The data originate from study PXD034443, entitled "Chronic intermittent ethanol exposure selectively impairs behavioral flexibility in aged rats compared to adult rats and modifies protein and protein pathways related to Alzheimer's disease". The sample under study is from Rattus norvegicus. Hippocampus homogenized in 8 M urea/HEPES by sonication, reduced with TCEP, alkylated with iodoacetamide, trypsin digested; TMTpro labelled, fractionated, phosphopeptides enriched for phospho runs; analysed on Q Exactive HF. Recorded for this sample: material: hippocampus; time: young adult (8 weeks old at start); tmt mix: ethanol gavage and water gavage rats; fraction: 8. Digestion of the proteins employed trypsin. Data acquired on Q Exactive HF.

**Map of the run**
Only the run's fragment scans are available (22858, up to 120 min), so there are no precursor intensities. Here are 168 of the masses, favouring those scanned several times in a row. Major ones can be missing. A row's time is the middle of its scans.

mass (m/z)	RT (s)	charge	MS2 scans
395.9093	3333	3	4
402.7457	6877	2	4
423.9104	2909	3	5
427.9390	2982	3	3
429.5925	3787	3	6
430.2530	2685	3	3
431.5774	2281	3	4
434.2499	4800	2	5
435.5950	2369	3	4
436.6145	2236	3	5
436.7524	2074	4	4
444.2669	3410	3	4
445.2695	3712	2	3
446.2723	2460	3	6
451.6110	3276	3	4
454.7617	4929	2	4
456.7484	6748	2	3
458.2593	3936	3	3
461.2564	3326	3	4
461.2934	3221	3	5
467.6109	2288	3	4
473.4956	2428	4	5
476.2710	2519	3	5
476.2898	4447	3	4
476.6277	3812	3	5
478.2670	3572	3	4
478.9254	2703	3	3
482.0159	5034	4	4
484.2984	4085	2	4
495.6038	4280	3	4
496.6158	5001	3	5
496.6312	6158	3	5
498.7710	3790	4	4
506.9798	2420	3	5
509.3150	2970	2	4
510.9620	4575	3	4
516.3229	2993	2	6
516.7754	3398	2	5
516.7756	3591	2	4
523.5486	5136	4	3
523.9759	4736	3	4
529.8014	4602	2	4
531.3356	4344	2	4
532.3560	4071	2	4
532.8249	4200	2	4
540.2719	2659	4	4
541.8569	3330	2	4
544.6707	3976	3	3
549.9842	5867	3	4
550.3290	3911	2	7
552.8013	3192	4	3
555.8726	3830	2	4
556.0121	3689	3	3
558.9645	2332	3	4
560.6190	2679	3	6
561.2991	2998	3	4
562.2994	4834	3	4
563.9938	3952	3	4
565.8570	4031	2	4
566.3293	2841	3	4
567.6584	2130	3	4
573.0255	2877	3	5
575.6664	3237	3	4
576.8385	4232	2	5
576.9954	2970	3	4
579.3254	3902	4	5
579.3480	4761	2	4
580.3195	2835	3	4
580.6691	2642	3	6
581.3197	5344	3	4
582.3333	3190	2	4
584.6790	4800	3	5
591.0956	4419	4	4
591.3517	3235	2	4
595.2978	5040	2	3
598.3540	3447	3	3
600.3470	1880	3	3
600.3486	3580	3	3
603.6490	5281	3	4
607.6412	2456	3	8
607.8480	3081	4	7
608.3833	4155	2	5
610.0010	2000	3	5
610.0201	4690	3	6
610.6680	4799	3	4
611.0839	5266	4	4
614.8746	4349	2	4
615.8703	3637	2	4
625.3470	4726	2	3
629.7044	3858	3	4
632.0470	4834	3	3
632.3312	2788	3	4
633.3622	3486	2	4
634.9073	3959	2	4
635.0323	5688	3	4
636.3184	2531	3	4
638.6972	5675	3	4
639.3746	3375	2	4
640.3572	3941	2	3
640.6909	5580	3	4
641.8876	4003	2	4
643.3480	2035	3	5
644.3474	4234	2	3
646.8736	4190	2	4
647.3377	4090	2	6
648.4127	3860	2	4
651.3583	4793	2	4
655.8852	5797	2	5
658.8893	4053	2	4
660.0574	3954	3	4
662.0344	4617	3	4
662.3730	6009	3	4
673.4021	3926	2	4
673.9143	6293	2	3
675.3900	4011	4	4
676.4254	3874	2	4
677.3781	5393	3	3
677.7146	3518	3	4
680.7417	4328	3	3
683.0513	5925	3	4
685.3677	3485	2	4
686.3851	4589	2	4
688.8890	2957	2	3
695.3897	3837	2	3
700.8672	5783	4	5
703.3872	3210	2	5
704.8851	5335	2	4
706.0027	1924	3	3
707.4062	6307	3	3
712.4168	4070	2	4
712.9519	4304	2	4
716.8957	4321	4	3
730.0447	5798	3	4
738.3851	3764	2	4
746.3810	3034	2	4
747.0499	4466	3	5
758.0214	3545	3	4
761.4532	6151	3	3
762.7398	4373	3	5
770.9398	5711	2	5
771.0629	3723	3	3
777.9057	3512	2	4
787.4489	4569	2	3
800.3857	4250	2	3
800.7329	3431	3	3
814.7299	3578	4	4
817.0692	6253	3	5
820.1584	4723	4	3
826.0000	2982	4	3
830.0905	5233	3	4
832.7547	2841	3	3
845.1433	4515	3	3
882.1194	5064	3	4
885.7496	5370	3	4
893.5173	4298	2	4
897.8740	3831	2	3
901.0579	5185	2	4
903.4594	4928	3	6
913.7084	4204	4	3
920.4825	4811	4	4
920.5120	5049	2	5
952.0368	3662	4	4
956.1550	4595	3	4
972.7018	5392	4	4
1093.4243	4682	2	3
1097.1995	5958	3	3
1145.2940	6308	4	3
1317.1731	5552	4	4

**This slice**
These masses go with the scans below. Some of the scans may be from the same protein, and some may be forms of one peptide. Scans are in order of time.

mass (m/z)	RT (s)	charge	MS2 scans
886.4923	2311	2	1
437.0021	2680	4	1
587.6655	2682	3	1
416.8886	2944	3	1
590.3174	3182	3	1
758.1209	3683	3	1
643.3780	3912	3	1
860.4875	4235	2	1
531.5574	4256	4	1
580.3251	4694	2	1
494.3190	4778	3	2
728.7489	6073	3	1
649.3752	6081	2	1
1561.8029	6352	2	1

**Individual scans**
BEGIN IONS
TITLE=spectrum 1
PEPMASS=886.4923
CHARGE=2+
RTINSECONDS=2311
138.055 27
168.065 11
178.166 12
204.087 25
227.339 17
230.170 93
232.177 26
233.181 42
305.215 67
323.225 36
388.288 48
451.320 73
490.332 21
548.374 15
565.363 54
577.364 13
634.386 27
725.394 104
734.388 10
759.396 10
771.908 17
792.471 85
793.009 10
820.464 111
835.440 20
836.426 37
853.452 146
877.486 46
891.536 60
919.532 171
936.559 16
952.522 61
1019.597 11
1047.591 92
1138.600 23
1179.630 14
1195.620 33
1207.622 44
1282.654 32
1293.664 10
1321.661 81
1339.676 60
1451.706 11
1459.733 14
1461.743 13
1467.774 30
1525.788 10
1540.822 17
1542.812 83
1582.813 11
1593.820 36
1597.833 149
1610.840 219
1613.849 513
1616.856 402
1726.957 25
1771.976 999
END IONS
Peak labels:
451.32 → y1 +K(tmtpro)
565.36 → y2 +N
725.39 → y3 +C(cam)
853.45 → y4 +Q
952.52 → y5 +V
1138.60 → y6 +W
1195.62 → y7 +G
1282.65 → y8 +S
1339.68 → y9 +G
490.33 → b2 +K(tmtpro)G
577.36 → b3 +S
634.39 → b4 +G
820.46 → b5 +W
919.53 → b6 +V
1047.59 → b7 +Q
1207.62 → b8 +C(cam)
1321.66 → b9 +N
835.44 → y4-H2O
836.43 → y4-NH3
792.47 → a5
891.54 → a6
1019.60 → a7
1179.63 → a8
1293.66 → a9
877.49 → precursor-H2O++
1771.98 → precursor
305.22 → tag ion
Best match: K(tmtpro)GSGWVQC(cam)NK(tmtpro) - 0.95; alternatively (tmtpro)-KGSGWVQC(cam)NK(tmtpro) - 0.05
Protein: ADAM metallopeptidase domain 11 (Adam11, D4A6U1)

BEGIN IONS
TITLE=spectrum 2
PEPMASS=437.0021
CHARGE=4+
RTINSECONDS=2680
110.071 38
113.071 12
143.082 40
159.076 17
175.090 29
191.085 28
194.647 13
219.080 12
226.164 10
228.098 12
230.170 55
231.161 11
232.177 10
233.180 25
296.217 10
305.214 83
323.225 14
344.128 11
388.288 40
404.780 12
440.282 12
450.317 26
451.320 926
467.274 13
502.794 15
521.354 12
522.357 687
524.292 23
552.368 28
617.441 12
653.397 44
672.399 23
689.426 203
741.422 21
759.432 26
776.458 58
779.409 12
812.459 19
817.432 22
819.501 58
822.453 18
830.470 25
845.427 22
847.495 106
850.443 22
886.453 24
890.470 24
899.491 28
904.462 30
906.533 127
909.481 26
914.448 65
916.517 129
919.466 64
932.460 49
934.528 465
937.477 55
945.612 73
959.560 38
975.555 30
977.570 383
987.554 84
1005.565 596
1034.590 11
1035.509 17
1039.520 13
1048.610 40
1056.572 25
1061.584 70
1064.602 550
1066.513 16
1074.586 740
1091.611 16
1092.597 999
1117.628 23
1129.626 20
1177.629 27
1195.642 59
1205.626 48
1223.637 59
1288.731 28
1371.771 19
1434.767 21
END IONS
Peak labels:
451.32 → y1 +K(tmtpro)
226.16 → y1++
522.36 → y2 +A
653.40 → y3 +M
1056.57 → y8
231.16 → b1++ +(tmtpro)-R
689.43 → b3 +LD
776.46 → b4 +S
847.50 → b5 +A
934.53 → b6 +S
1005.57 → b7 +A
1092.60 → b8 +S
1223.64 → b9 +M
672.40 → b3-NH3
759.43 → b4-NH3
830.47 → b5-NH3
916.52 → b6-H2O
987.55 → b7-H2O
1074.59 → b8-H2O
1205.63 → b9-H2O
819.50 → a5
906.53 → a6
977.57 → a7
1064.60 → a8
1195.64 → a9
159.08 → internal-SA
191.09 → internal-SM-CO
219.08 → internal-SM
305.21 → tag ion
Best match: (tmtpro)-RLDSASASMAK(tmtpro) - 0.99
Protein: Long-chain specific acyl-CoA dehydrogenase, mitochondrial (Acadl, P15650)

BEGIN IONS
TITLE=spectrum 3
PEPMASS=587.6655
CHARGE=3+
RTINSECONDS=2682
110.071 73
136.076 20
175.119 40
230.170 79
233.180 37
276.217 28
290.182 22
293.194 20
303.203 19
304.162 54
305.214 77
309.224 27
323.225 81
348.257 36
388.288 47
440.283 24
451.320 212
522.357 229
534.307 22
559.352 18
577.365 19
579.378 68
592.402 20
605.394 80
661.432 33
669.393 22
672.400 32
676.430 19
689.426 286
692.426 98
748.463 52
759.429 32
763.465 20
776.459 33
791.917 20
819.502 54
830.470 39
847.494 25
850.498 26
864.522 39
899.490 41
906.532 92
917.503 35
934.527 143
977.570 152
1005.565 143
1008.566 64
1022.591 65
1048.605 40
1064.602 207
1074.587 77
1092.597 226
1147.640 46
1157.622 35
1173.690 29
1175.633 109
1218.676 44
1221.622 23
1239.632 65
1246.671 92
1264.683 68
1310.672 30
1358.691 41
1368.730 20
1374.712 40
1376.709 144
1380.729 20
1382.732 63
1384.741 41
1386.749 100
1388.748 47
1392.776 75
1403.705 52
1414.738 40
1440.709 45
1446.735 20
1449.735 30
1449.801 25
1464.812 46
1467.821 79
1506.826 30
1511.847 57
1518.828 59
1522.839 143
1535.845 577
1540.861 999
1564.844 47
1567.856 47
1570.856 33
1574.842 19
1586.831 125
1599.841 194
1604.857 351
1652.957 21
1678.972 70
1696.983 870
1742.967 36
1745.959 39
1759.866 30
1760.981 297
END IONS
Relative to scan 2, the neutral mass is about 16.00 Da heavier. Recurring here: that scan's b3, b4, b5, b6, b7, b8, y1 and y2. Moved by the same mass: that scan's b9 to 1239.63, y3 to 669.39.
Peak labels:
451.32 → y1 +K(tmtpro)
522.36 → y2 +A
669.39 → y3 +M(ox)
689.43 → b3 +(tmtpro)-RLD
776.46 → b4 +S
847.49 → b5 +A
934.53 → b6 +S
1005.57 → b7 +A
1092.60 → b8 +S
1239.63 → b9 +M(ox)
1310.67 → b10 +A
605.39 → y3-CH4SO
692.43 → y4-CH4SO
763.47 → y5-CH4SO
850.50 → y6-CH4SO
1008.57 → y8-CH4SO
672.40 → b3-NH3
759.43 → b4-NH3
830.47 → b5-NH3
917.50 → b6-NH3
1074.59 → b8-H2O
1175.63 → b9-CH4SO
1221.62 → b9-H2O
1246.67 → b10-CH4SO
661.43 → a3
748.46 → a4
819.50 → a5
906.53 → a6
977.57 → a7
1064.60 → a8
1760.98 → precursor
305.21 → tag ion
Best match: (tmtpro)-RLDSASASM(ox)AK(tmtpro) - 0.99
Protein: Long-chain specific acyl-CoA dehydrogenase, mitochondrial (Acadl, P15650)

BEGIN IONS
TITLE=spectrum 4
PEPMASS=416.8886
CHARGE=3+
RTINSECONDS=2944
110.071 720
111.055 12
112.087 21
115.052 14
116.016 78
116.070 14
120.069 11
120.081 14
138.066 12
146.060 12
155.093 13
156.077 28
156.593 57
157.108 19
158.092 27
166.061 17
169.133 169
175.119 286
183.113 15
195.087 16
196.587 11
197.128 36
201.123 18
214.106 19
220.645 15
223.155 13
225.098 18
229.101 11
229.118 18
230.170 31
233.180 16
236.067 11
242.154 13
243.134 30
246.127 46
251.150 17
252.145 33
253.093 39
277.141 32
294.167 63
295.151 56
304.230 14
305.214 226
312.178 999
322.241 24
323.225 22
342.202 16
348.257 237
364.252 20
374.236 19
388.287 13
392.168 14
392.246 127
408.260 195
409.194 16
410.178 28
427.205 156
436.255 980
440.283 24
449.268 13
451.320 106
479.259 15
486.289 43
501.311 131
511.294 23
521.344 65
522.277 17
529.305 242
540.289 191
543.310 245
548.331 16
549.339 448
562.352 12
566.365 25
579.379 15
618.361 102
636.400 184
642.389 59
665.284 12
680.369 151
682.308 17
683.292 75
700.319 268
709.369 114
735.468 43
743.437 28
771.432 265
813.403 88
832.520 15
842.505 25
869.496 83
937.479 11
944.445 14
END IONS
Peak labels:
175.12 → y1 +R
312.18 → y2 +H
156.59 → y2++
427.21 → y3 +D
214.11 → y3++
540.29 → y4 +L
700.32 → y5 +C(cam)
813.40 → y6 +L
436.26 → b1 +(tmtpro)-M
549.34 → b2 +L
709.37 → b3 +C(cam)
937.48 → b5 +LD
157.11 → y1-H2O
158.09 → y1-NH3
294.17 → y2-H2O
295.15 → y2-NH3
409.19 → y3-H2O
410.18 → y3-NH3
522.28 → y4-H2O
682.31 → y5-H2O
683.29 → y5-NH3
408.26 → a1
521.34 → a2
201.12 → internal-LD-CO
225.10 → internal-DH-CO
229.12 → internal-LD
253.09 → internal-DH
110.07 → imm(H)
112.09 → imm(R-NH3)
305.21 → tag ion
Best match: (tmtpro)-MLC(cam)LDHR - 0.99
Protein: ADAM metallopeptidase domain 11 (Adam11, D4A6U1)

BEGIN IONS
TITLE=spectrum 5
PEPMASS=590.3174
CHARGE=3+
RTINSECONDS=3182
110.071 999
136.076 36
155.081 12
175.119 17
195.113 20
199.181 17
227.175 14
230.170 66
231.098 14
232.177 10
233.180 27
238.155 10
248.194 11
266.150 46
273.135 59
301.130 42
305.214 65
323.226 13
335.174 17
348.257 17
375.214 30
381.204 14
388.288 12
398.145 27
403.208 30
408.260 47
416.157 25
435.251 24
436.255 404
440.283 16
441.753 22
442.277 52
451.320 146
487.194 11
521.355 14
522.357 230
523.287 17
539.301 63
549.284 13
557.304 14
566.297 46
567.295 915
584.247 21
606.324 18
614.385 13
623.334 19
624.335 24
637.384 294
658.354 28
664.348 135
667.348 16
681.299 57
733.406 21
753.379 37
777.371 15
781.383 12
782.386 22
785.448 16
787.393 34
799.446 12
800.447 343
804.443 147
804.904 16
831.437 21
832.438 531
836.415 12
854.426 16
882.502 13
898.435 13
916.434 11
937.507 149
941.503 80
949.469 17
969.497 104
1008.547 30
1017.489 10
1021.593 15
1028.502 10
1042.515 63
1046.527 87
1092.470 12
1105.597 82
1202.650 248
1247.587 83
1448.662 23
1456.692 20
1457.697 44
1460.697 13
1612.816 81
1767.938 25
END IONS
Peak labels:
451.32 → y1 +K(tmtpro)
522.36 → y2 +A
637.38 → y3 +D
800.45 → y4 +Y
937.51 → y5 +H
1008.55 → y6 +A
1105.60 → y7 +P
1202.65 → y8 +P
667.35 → y9++ +M
436.26 → b1 +(tmtpro)-M
567.30 → b2 +M
664.35 → b3 +P
832.44 → b5 +PA
969.50 → b6 +H
1247.59 → b8 +YD
549.28 → b2-H2O
408.26 → a1
539.30 → a2
804.44 → a5
941.50 → a6
195.11 → internal-PP
266.15 → internal-PPA
273.14 → internal-HY-CO
301.13 → internal-HY
403.21 → internal-PPAH
416.16 → internal-HYD
487.19 → internal-AHYD
584.25 → internal-PAHYD
681.30 → internal-PPAHYD
110.07 → imm(H)
136.08 → imm(Y)
305.21 → tag ion
Best match: (tmtpro)-MMPPAHYDAK(tmtpro) - 0.99
Protein: Annexin A6 (Anxa6, P48037)

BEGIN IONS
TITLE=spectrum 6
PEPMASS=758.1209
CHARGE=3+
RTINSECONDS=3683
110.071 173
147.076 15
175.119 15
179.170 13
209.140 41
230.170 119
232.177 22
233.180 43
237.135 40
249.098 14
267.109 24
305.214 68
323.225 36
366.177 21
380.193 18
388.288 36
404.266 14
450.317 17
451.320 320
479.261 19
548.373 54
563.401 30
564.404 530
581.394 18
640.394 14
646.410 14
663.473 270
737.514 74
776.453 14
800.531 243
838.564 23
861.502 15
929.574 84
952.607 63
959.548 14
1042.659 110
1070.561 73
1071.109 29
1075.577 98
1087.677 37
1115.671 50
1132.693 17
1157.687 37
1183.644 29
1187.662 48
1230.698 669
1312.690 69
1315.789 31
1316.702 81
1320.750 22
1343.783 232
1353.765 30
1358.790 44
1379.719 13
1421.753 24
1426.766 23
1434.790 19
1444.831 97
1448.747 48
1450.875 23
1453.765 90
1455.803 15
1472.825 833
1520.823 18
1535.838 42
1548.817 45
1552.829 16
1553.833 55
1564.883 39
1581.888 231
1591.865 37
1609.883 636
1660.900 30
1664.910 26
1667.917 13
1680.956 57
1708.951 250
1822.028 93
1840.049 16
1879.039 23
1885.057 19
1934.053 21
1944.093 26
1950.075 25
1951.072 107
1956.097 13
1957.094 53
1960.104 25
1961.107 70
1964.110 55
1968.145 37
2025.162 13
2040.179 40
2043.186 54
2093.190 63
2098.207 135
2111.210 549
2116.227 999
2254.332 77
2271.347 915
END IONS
Peak labels:
451.32 → y1 +K(tmtpro)
564.40 → y2 +I
663.47 → y3 +V
800.53 → y4 +H
929.57 → y5 +E
1042.66 → y6 +I
1157.69 → y7 +D
1320.75 → y8 +Y
1434.79 → y9 +N
1535.84 → y10 +T
737.51 → b1 +(tmtpro)-K(tmtpro)
838.56 → b2 +T
952.61 → b3 +N
1115.67 → b4 +Y
1230.70 → b5 +D
1343.78 → b6 +I
1472.83 → b7 +E
1609.88 → b8 +H
1708.95 → b9 +V
1822.03 → b10 +I
1455.80 → b7-NH3
1591.87 → b8-H2O
1087.68 → a4
1315.79 → a6
1444.83 → a7
1581.89 → a8
1680.96 → a9
209.14 → internal-HV-CO
237.14 → internal-HV
249.10 → internal-EH-H2O
267.11 → internal-EH
366.18 → internal-EHV
380.19 → internal-IEH
479.26 → internal-IEHV
110.07 → imm(H)
305.21 → tag ion
Best match: (tmtpro)-K(tmtpro)TNYDIEHVIK(tmtpro) - 0.99
Protein: Annexin A6 (Anxa6, P48037)

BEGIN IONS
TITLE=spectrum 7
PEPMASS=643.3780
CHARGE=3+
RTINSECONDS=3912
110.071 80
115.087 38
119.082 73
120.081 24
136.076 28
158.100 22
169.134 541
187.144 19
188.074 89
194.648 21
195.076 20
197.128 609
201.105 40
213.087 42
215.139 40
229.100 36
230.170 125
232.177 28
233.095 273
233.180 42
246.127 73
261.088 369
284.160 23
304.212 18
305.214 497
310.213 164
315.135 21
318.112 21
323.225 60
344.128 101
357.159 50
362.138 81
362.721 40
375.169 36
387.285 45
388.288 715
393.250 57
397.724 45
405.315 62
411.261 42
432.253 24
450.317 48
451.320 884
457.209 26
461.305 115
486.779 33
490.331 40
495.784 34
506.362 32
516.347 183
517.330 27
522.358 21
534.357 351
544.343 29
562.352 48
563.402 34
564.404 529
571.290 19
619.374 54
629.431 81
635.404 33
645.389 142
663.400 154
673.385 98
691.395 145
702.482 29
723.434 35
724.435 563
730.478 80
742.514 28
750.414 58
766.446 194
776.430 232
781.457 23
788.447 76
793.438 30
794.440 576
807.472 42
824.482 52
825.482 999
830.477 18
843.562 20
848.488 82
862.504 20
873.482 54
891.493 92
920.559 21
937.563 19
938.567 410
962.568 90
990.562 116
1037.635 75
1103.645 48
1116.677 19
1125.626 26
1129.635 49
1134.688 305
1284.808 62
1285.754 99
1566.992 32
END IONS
Peak labels:
451.32 → y1 +K(tmtpro)
564.40 → y2 +L
724.44 → y3 +C(cam)
362.72 → y3++
825.48 → y4 +T
938.57 → y5 +I
1037.64 → y6 +V
1134.69 → y7 +P
1566.99 → y8 +K(tmtpro)
261.09 → b2 +ME
362.14 → b3 +T
794.44 → b4 +K(tmtpro)
397.72 → b4++
891.49 → b5 +P
990.56 → b6 +V
495.78 → b6++
1103.65 → b7 +I
807.47 → y4-H2O
920.56 → y5-H2O
1116.68 → y7-H2O
344.13 → b3-H2O
776.43 → b4-H2O
873.48 → b5-H2O
486.78 → b6-H2O++
233.10 → a2
766.45 → a4
962.57 → a6
169.13 → internal-PV-CO
187.14 → internal-IT-CO
197.13 → internal-PV
215.14 → internal-IT
310.21 → internal-PVI
357.16 → internal-ITC(cam)-H2O
375.17 → internal-ITC(cam)
411.26 → internal-PVIT
506.36 → internal-TK(tmtpro)-CO
516.35 → internal-TK(tmtpro)-H2O
534.36 → internal-TK(tmtpro)
571.29 → internal-PVITC(cam)
629.43 → internal-K(tmtpro)PV
645.39 → internal-ETK(tmtpro)-H2O
663.40 → internal-ETK(tmtpro)
730.48 → internal-TK(tmtpro)PV
742.51 → internal-K(tmtpro)PVI
305.21 → tag ion
Best match: METK(tmtpro)PVITC(cam)LK(tmtpro) - 0.99
Protein: Tetraspanin (Tspan7, A0A9K3Y7X8)

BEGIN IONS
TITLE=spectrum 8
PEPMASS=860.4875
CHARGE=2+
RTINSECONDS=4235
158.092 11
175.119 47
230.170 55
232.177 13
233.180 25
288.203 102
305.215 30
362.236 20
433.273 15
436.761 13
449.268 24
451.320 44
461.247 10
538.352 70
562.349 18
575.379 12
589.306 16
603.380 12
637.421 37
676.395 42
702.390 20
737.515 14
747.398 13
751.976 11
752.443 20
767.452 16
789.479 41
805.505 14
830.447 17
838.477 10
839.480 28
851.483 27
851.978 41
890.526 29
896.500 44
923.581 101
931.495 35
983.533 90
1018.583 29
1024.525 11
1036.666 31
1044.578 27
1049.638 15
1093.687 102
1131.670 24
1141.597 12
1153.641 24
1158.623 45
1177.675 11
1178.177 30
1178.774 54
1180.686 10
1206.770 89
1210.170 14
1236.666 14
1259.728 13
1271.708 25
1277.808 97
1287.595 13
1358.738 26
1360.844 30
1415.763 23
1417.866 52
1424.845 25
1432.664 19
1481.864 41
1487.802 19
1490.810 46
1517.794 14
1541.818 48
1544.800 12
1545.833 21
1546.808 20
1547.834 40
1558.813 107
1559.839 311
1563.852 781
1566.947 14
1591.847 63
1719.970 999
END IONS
Peak labels:
175.12 → y1 +R
461.25 → y4 +QAS
589.31 → y5 +Q
702.39 → y6 +L
830.45 → y7 +Q
931.50 → y8 +T
1044.58 → y9 +L
1158.62 → y10 +N
1271.71 → y11 +L
1358.74 → y12 +S
362.24 → b1 +(tmtpro)-G
449.27 → b2 +S
562.35 → b3 +L
676.40 → b4 +N
789.48 → b5 +L
890.53 → b6 +T
1018.58 → b7 +Q
1131.67 → b8 +L
1259.73 → b9 +Q
158.09 → y1-NH3
1141.60 → y10-NH3
851.48 → precursor-H2O++
851.98 → precursor-NH3++
1719.97 → precursor
305.22 → tag ion
Best match: (tmtpro)-GSLNLTQLQQASR - 0.90
Protein: Huntingtin interacting protein 1 (Hip1, A0ABK0LGQ7)

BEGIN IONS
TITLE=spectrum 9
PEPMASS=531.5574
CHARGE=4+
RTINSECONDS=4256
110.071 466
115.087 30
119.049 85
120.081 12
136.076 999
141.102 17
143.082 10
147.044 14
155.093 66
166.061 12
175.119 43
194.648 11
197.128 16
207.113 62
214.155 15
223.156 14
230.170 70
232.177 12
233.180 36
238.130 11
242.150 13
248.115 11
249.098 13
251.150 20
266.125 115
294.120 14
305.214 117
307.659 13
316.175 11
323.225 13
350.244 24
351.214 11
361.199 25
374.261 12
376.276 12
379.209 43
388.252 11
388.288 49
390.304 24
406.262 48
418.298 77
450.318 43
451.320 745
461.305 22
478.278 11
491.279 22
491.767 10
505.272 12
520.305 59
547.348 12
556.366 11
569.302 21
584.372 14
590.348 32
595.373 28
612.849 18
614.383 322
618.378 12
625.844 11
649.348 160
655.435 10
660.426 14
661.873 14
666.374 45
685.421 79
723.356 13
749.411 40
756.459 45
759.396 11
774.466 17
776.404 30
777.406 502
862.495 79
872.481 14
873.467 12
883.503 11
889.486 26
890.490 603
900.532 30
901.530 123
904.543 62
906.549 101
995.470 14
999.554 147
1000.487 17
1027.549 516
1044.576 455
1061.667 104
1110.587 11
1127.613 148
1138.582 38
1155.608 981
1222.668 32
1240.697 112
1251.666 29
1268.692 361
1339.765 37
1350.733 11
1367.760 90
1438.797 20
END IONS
Peak labels:
451.32 → y1 +K(tmtpro)
614.38 → y2 +Y
685.42 → y3 +A
756.46 → y4 +A
406.26 → b1 +(tmtpro)-T
520.31 → b2 +N
649.35 → b3 +E
777.41 → b4 +Q
890.49 → b5 +I
1027.55 → b6 +H
1155.61 → b7 +Q
1268.69 → b8 +L
1367.76 → b9 +V
1438.80 → b10 +A
759.40 → b4-H2O
872.48 → b5-H2O
873.47 → b5-NH3
505.27 → b6-H2O++
1138.58 → b7-NH3
569.30 → b7-H2O++
1251.67 → b8-NH3
625.84 → b8-H2O++
1350.73 → b9-NH3
749.41 → a4
862.50 → a5
999.55 → a6
1127.61 → a7
1240.70 → a8
1339.77 → a9
115.09 → internal-AA-CO
143.08 → internal-AA
214.16 → internal-QI-CO
223.16 → internal-IH-CO
238.13 → internal-HQ-CO
242.15 → internal-QI
251.15 → internal-IH
266.13 → internal-HQ
379.21 → internal-QIH
478.28 → internal-HQLV
110.07 → imm(H)
136.08 → imm(Y)
305.21 → tag ion
Best match: (tmtpro)-TNEQIHQLVAAYK(tmtpro) - 0.99
Protein: Annexin A6 (Anxa6, P48037)

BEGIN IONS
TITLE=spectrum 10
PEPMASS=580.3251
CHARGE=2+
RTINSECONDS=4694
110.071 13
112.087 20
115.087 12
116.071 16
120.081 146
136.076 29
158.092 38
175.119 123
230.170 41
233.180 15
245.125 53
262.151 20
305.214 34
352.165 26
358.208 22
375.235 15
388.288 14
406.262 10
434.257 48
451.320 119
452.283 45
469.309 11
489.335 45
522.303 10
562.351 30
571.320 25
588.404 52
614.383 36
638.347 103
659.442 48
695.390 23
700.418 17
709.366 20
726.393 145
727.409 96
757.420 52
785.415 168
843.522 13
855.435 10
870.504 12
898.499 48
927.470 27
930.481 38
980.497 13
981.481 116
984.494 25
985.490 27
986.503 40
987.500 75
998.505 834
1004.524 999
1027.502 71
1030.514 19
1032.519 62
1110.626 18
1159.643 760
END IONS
Peak labels:
175.12 → y1 +R
262.15 → y2 +S
375.24 → y3 +L
522.30 → y4 +F
726.39 → y6 +FG
434.26 → b1 +(tmtpro)-E
638.35 → b3 +FG
785.42 → b4 +F
898.50 → b5 +L
158.09 → y1-NH3
245.13 → y2-NH3
358.21 → y3-NH3
709.37 → y6-NH3
406.26 → a1
757.42 → a4
870.50 → a5
571.32 → precursor-H2O++
1159.64 → precursor
352.17 → internal-FGF
112.09 → imm(R-NH3)
120.08 → imm(F)
305.21 → tag ion
Best match: (tmtpro)-EFGFLSR - 0.99
Protein: Adenosine 5'-monophosphoramidase HINT3 (Hint3, Q8K3P7)

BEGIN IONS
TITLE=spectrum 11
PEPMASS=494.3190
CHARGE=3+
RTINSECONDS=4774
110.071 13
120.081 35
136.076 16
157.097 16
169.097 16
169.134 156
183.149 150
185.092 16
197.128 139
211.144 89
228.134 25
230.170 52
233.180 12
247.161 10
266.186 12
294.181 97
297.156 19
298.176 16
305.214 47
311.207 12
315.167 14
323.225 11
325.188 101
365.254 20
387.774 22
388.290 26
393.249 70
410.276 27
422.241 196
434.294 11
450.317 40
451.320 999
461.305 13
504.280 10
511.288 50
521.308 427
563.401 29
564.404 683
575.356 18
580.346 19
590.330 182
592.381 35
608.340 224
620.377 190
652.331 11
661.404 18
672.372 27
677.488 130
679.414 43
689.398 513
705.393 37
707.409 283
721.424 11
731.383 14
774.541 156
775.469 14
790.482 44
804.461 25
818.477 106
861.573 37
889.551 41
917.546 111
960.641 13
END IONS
Peak labels:
451.32 → y1 +K(tmtpro)
564.40 → y2 +I
677.49 → y3 +L
774.54 → y4 +P
387.77 → y4++
861.57 → y5 +S
960.64 → y6 +V
197.13 → b2 +VP
294.18 → b3 +P
393.25 → b4 +V
521.31 → b5 +Q
620.38 → b6 +V
707.41 → b7 +S
804.46 → b8 +P
917.55 → b9 +L
434.29 → y1-NH3
504.28 → b5-NH3
689.40 → b7-H2O
169.13 → a2
266.19 → a3
365.25 → a4
592.38 → a6
679.41 → a7
889.55 → a9
157.10 → internal-SP-CO
183.15 → internal-PL-CO
185.09 → internal-SP
211.14 → internal-PL
228.13 → internal-VQ
297.16 → internal-QVS-H2O
298.18 → internal-SPL
315.17 → internal-QVS
325.19 → internal-PVQ
422.24 → internal-PPVQ
511.29 → internal-PVQVS
608.34 → internal-PPVQVS
305.21 → tag ion
Best match: VPPVQVSPLIK(tmtpro) - 0.98
Protein: ATP synthase F(0) complex subunit e, mitochondrial (Atp5me, P29419)

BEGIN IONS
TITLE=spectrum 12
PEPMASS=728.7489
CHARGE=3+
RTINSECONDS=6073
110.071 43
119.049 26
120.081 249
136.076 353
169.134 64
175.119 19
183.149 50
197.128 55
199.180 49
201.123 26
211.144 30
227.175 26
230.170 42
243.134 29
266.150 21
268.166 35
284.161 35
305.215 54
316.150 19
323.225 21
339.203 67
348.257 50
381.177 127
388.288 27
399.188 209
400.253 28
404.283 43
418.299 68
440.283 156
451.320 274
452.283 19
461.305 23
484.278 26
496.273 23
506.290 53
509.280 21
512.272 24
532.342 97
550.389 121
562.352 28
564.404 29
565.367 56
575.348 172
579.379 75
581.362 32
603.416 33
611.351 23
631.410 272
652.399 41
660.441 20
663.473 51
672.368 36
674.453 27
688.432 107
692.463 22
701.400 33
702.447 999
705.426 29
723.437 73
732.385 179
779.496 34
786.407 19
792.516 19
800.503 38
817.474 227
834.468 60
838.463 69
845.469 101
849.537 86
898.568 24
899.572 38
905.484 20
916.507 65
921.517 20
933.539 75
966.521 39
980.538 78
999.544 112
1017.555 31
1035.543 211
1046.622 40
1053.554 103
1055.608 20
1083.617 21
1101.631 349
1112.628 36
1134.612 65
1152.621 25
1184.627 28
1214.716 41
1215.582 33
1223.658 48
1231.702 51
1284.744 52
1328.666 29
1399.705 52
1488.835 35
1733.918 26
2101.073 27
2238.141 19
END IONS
Peak labels: none
Best match: unidentified

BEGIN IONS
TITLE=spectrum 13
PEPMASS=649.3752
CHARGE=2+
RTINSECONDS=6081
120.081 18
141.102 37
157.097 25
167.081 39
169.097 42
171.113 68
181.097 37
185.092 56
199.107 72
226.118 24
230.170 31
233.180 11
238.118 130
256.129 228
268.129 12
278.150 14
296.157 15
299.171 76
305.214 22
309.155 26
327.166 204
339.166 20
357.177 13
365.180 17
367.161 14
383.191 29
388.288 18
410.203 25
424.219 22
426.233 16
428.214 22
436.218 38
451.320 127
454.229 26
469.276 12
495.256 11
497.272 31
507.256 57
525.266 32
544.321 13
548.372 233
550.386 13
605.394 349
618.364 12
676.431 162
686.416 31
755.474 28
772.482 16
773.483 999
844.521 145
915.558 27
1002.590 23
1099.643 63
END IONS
Peak labels:
451.32 → y1 +K(tmtpro)
548.37 → y2 +P
605.39 → y3 +G
305.21 → tag ion
Best match: (tmtpro)-M(ox)SPGGPK(tmtpro) - 0.35
Protein: HAUS augmin like complex subunit 6 (Haus6, A0A0G2K4Y6), if the peptide is right

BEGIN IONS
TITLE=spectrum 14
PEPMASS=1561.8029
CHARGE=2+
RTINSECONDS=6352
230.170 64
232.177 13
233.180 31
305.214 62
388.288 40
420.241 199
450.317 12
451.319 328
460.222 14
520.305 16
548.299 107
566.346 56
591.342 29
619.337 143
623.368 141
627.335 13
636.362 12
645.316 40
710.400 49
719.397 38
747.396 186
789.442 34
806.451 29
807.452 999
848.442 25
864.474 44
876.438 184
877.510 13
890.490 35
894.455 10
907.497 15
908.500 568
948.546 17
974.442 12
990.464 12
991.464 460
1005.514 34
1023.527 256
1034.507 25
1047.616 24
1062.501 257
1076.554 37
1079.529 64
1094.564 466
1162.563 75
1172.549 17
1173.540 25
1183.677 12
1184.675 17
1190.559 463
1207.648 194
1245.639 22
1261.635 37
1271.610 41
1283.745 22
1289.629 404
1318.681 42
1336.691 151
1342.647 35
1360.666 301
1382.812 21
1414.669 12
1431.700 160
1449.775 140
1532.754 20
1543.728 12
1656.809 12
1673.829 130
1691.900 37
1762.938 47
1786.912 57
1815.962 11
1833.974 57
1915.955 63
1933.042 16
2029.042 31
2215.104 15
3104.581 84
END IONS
Peak labels:
451.32 → y1 +K(tmtpro)
566.35 → y2 +D
623.37 → y3 +G
710.40 → y4 +S
807.45 → y5 +P
908.50 → y6 +T
1023.53 → y7 +D
1094.56 → y8 +A
1207.65 → y9 +I
1336.69 → y10 +E
1449.78 → y11 +L
1691.90 → y13 +EI
1762.94 → y14 +A
1833.97 → y15 +A
1933.04 → y16 +V
420.24 → b1 +(tmtpro)-D
548.30 → b2 +Q
619.34 → b3 +A
747.40 → b4 +Q
876.44 → b5 +E
991.46 → b6 +D
1062.50 → b7 +A
1190.56 → b8 +Q
1289.63 → b9 +V
1360.67 → b10 +A
1431.70 → b11 +A
1673.83 → b13 +EI
1786.91 → b14 +L
1915.96 → b15 +E
2029.04 → b16 +I
2215.10 → b18 +AD
789.44 → y5-H2O
890.49 → y6-H2O
1005.51 → y7-H2O
1076.55 → y8-H2O
1318.68 → y10-H2O
1815.96 → y15-H2O
974.44 → b6-NH3
1172.55 → b8-H2O
1173.54 → b8-NH3
1271.61 → b9-H2O
1342.65 → b10-H2O
1414.67 → b11-NH3
1543.73 → b12-NH3
1656.81 → b13-NH3
520.31 → a2
591.34 → a3
719.40 → a4
848.44 → a5
1034.51 → a7
1162.56 → a8
1261.64 → a9
305.21 → tag ion
Best match: (tmtpro)-DQAQEDAQVAAEILEIADTPSGDK(tmtpro) - 0.99
Protein: Annexin A6 (Anxa6, P48037)

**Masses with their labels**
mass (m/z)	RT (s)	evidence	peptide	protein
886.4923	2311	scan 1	K(tmtpro)GSGWVQC(cam)NK(tmtpro) (site uncertain)	Adam11
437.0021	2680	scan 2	(tmtpro)-RLDSASASMAK(tmtpro)	Acadl
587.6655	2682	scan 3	(tmtpro)-RLDSASASM(ox)AK(tmtpro)	Acadl
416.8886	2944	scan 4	(tmtpro)-MLC(cam)LDHR	Adam11
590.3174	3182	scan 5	(tmtpro)-MMPPAHYDAK(tmtpro)	Anxa6
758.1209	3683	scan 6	(tmtpro)-K(tmtpro)TNYDIEHVIK(tmtpro)	Anxa6
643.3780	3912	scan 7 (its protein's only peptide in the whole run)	METK(tmtpro)PVITC(cam)LK(tmtpro)	Tspan7 (rests on one peptide)
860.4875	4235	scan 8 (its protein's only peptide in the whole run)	(tmtpro)-GSLNLTQLQQASR	Hip1 (rests on one peptide)
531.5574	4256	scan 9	(tmtpro)-TNEQIHQLVAAYK(tmtpro)	Anxa6
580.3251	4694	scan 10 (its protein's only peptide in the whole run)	(tmtpro)-EFGFLSR	Hint3 (rests on one peptide)
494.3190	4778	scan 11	VPPVQVSPLIK(tmtpro)	Atp5me
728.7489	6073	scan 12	unknown	-
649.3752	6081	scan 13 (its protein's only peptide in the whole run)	(tmtpro)-M(ox)SPGGPK(tmtpro) (only a guess)	Haus6, if the peptide is right (rests on one peptide)
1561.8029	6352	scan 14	(tmtpro)-DQAQEDAQVAAEILEIADTPSGDK(tmtpro)	Anxa6

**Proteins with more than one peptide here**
- Scans 1 and 4: 2 peptides of ADAM metallopeptidase domain 11 (Adam11, D4A6U1). These scans cover residues 549-558 and 624-630 of its 794 residues.
- Scans 5, 6, 9 and 14: 4 peptides of Annexin A6 (Anxa6, P48037). These scans cover residues 123-135, 433-442, 517-540 and 569-579 of its 673 residues.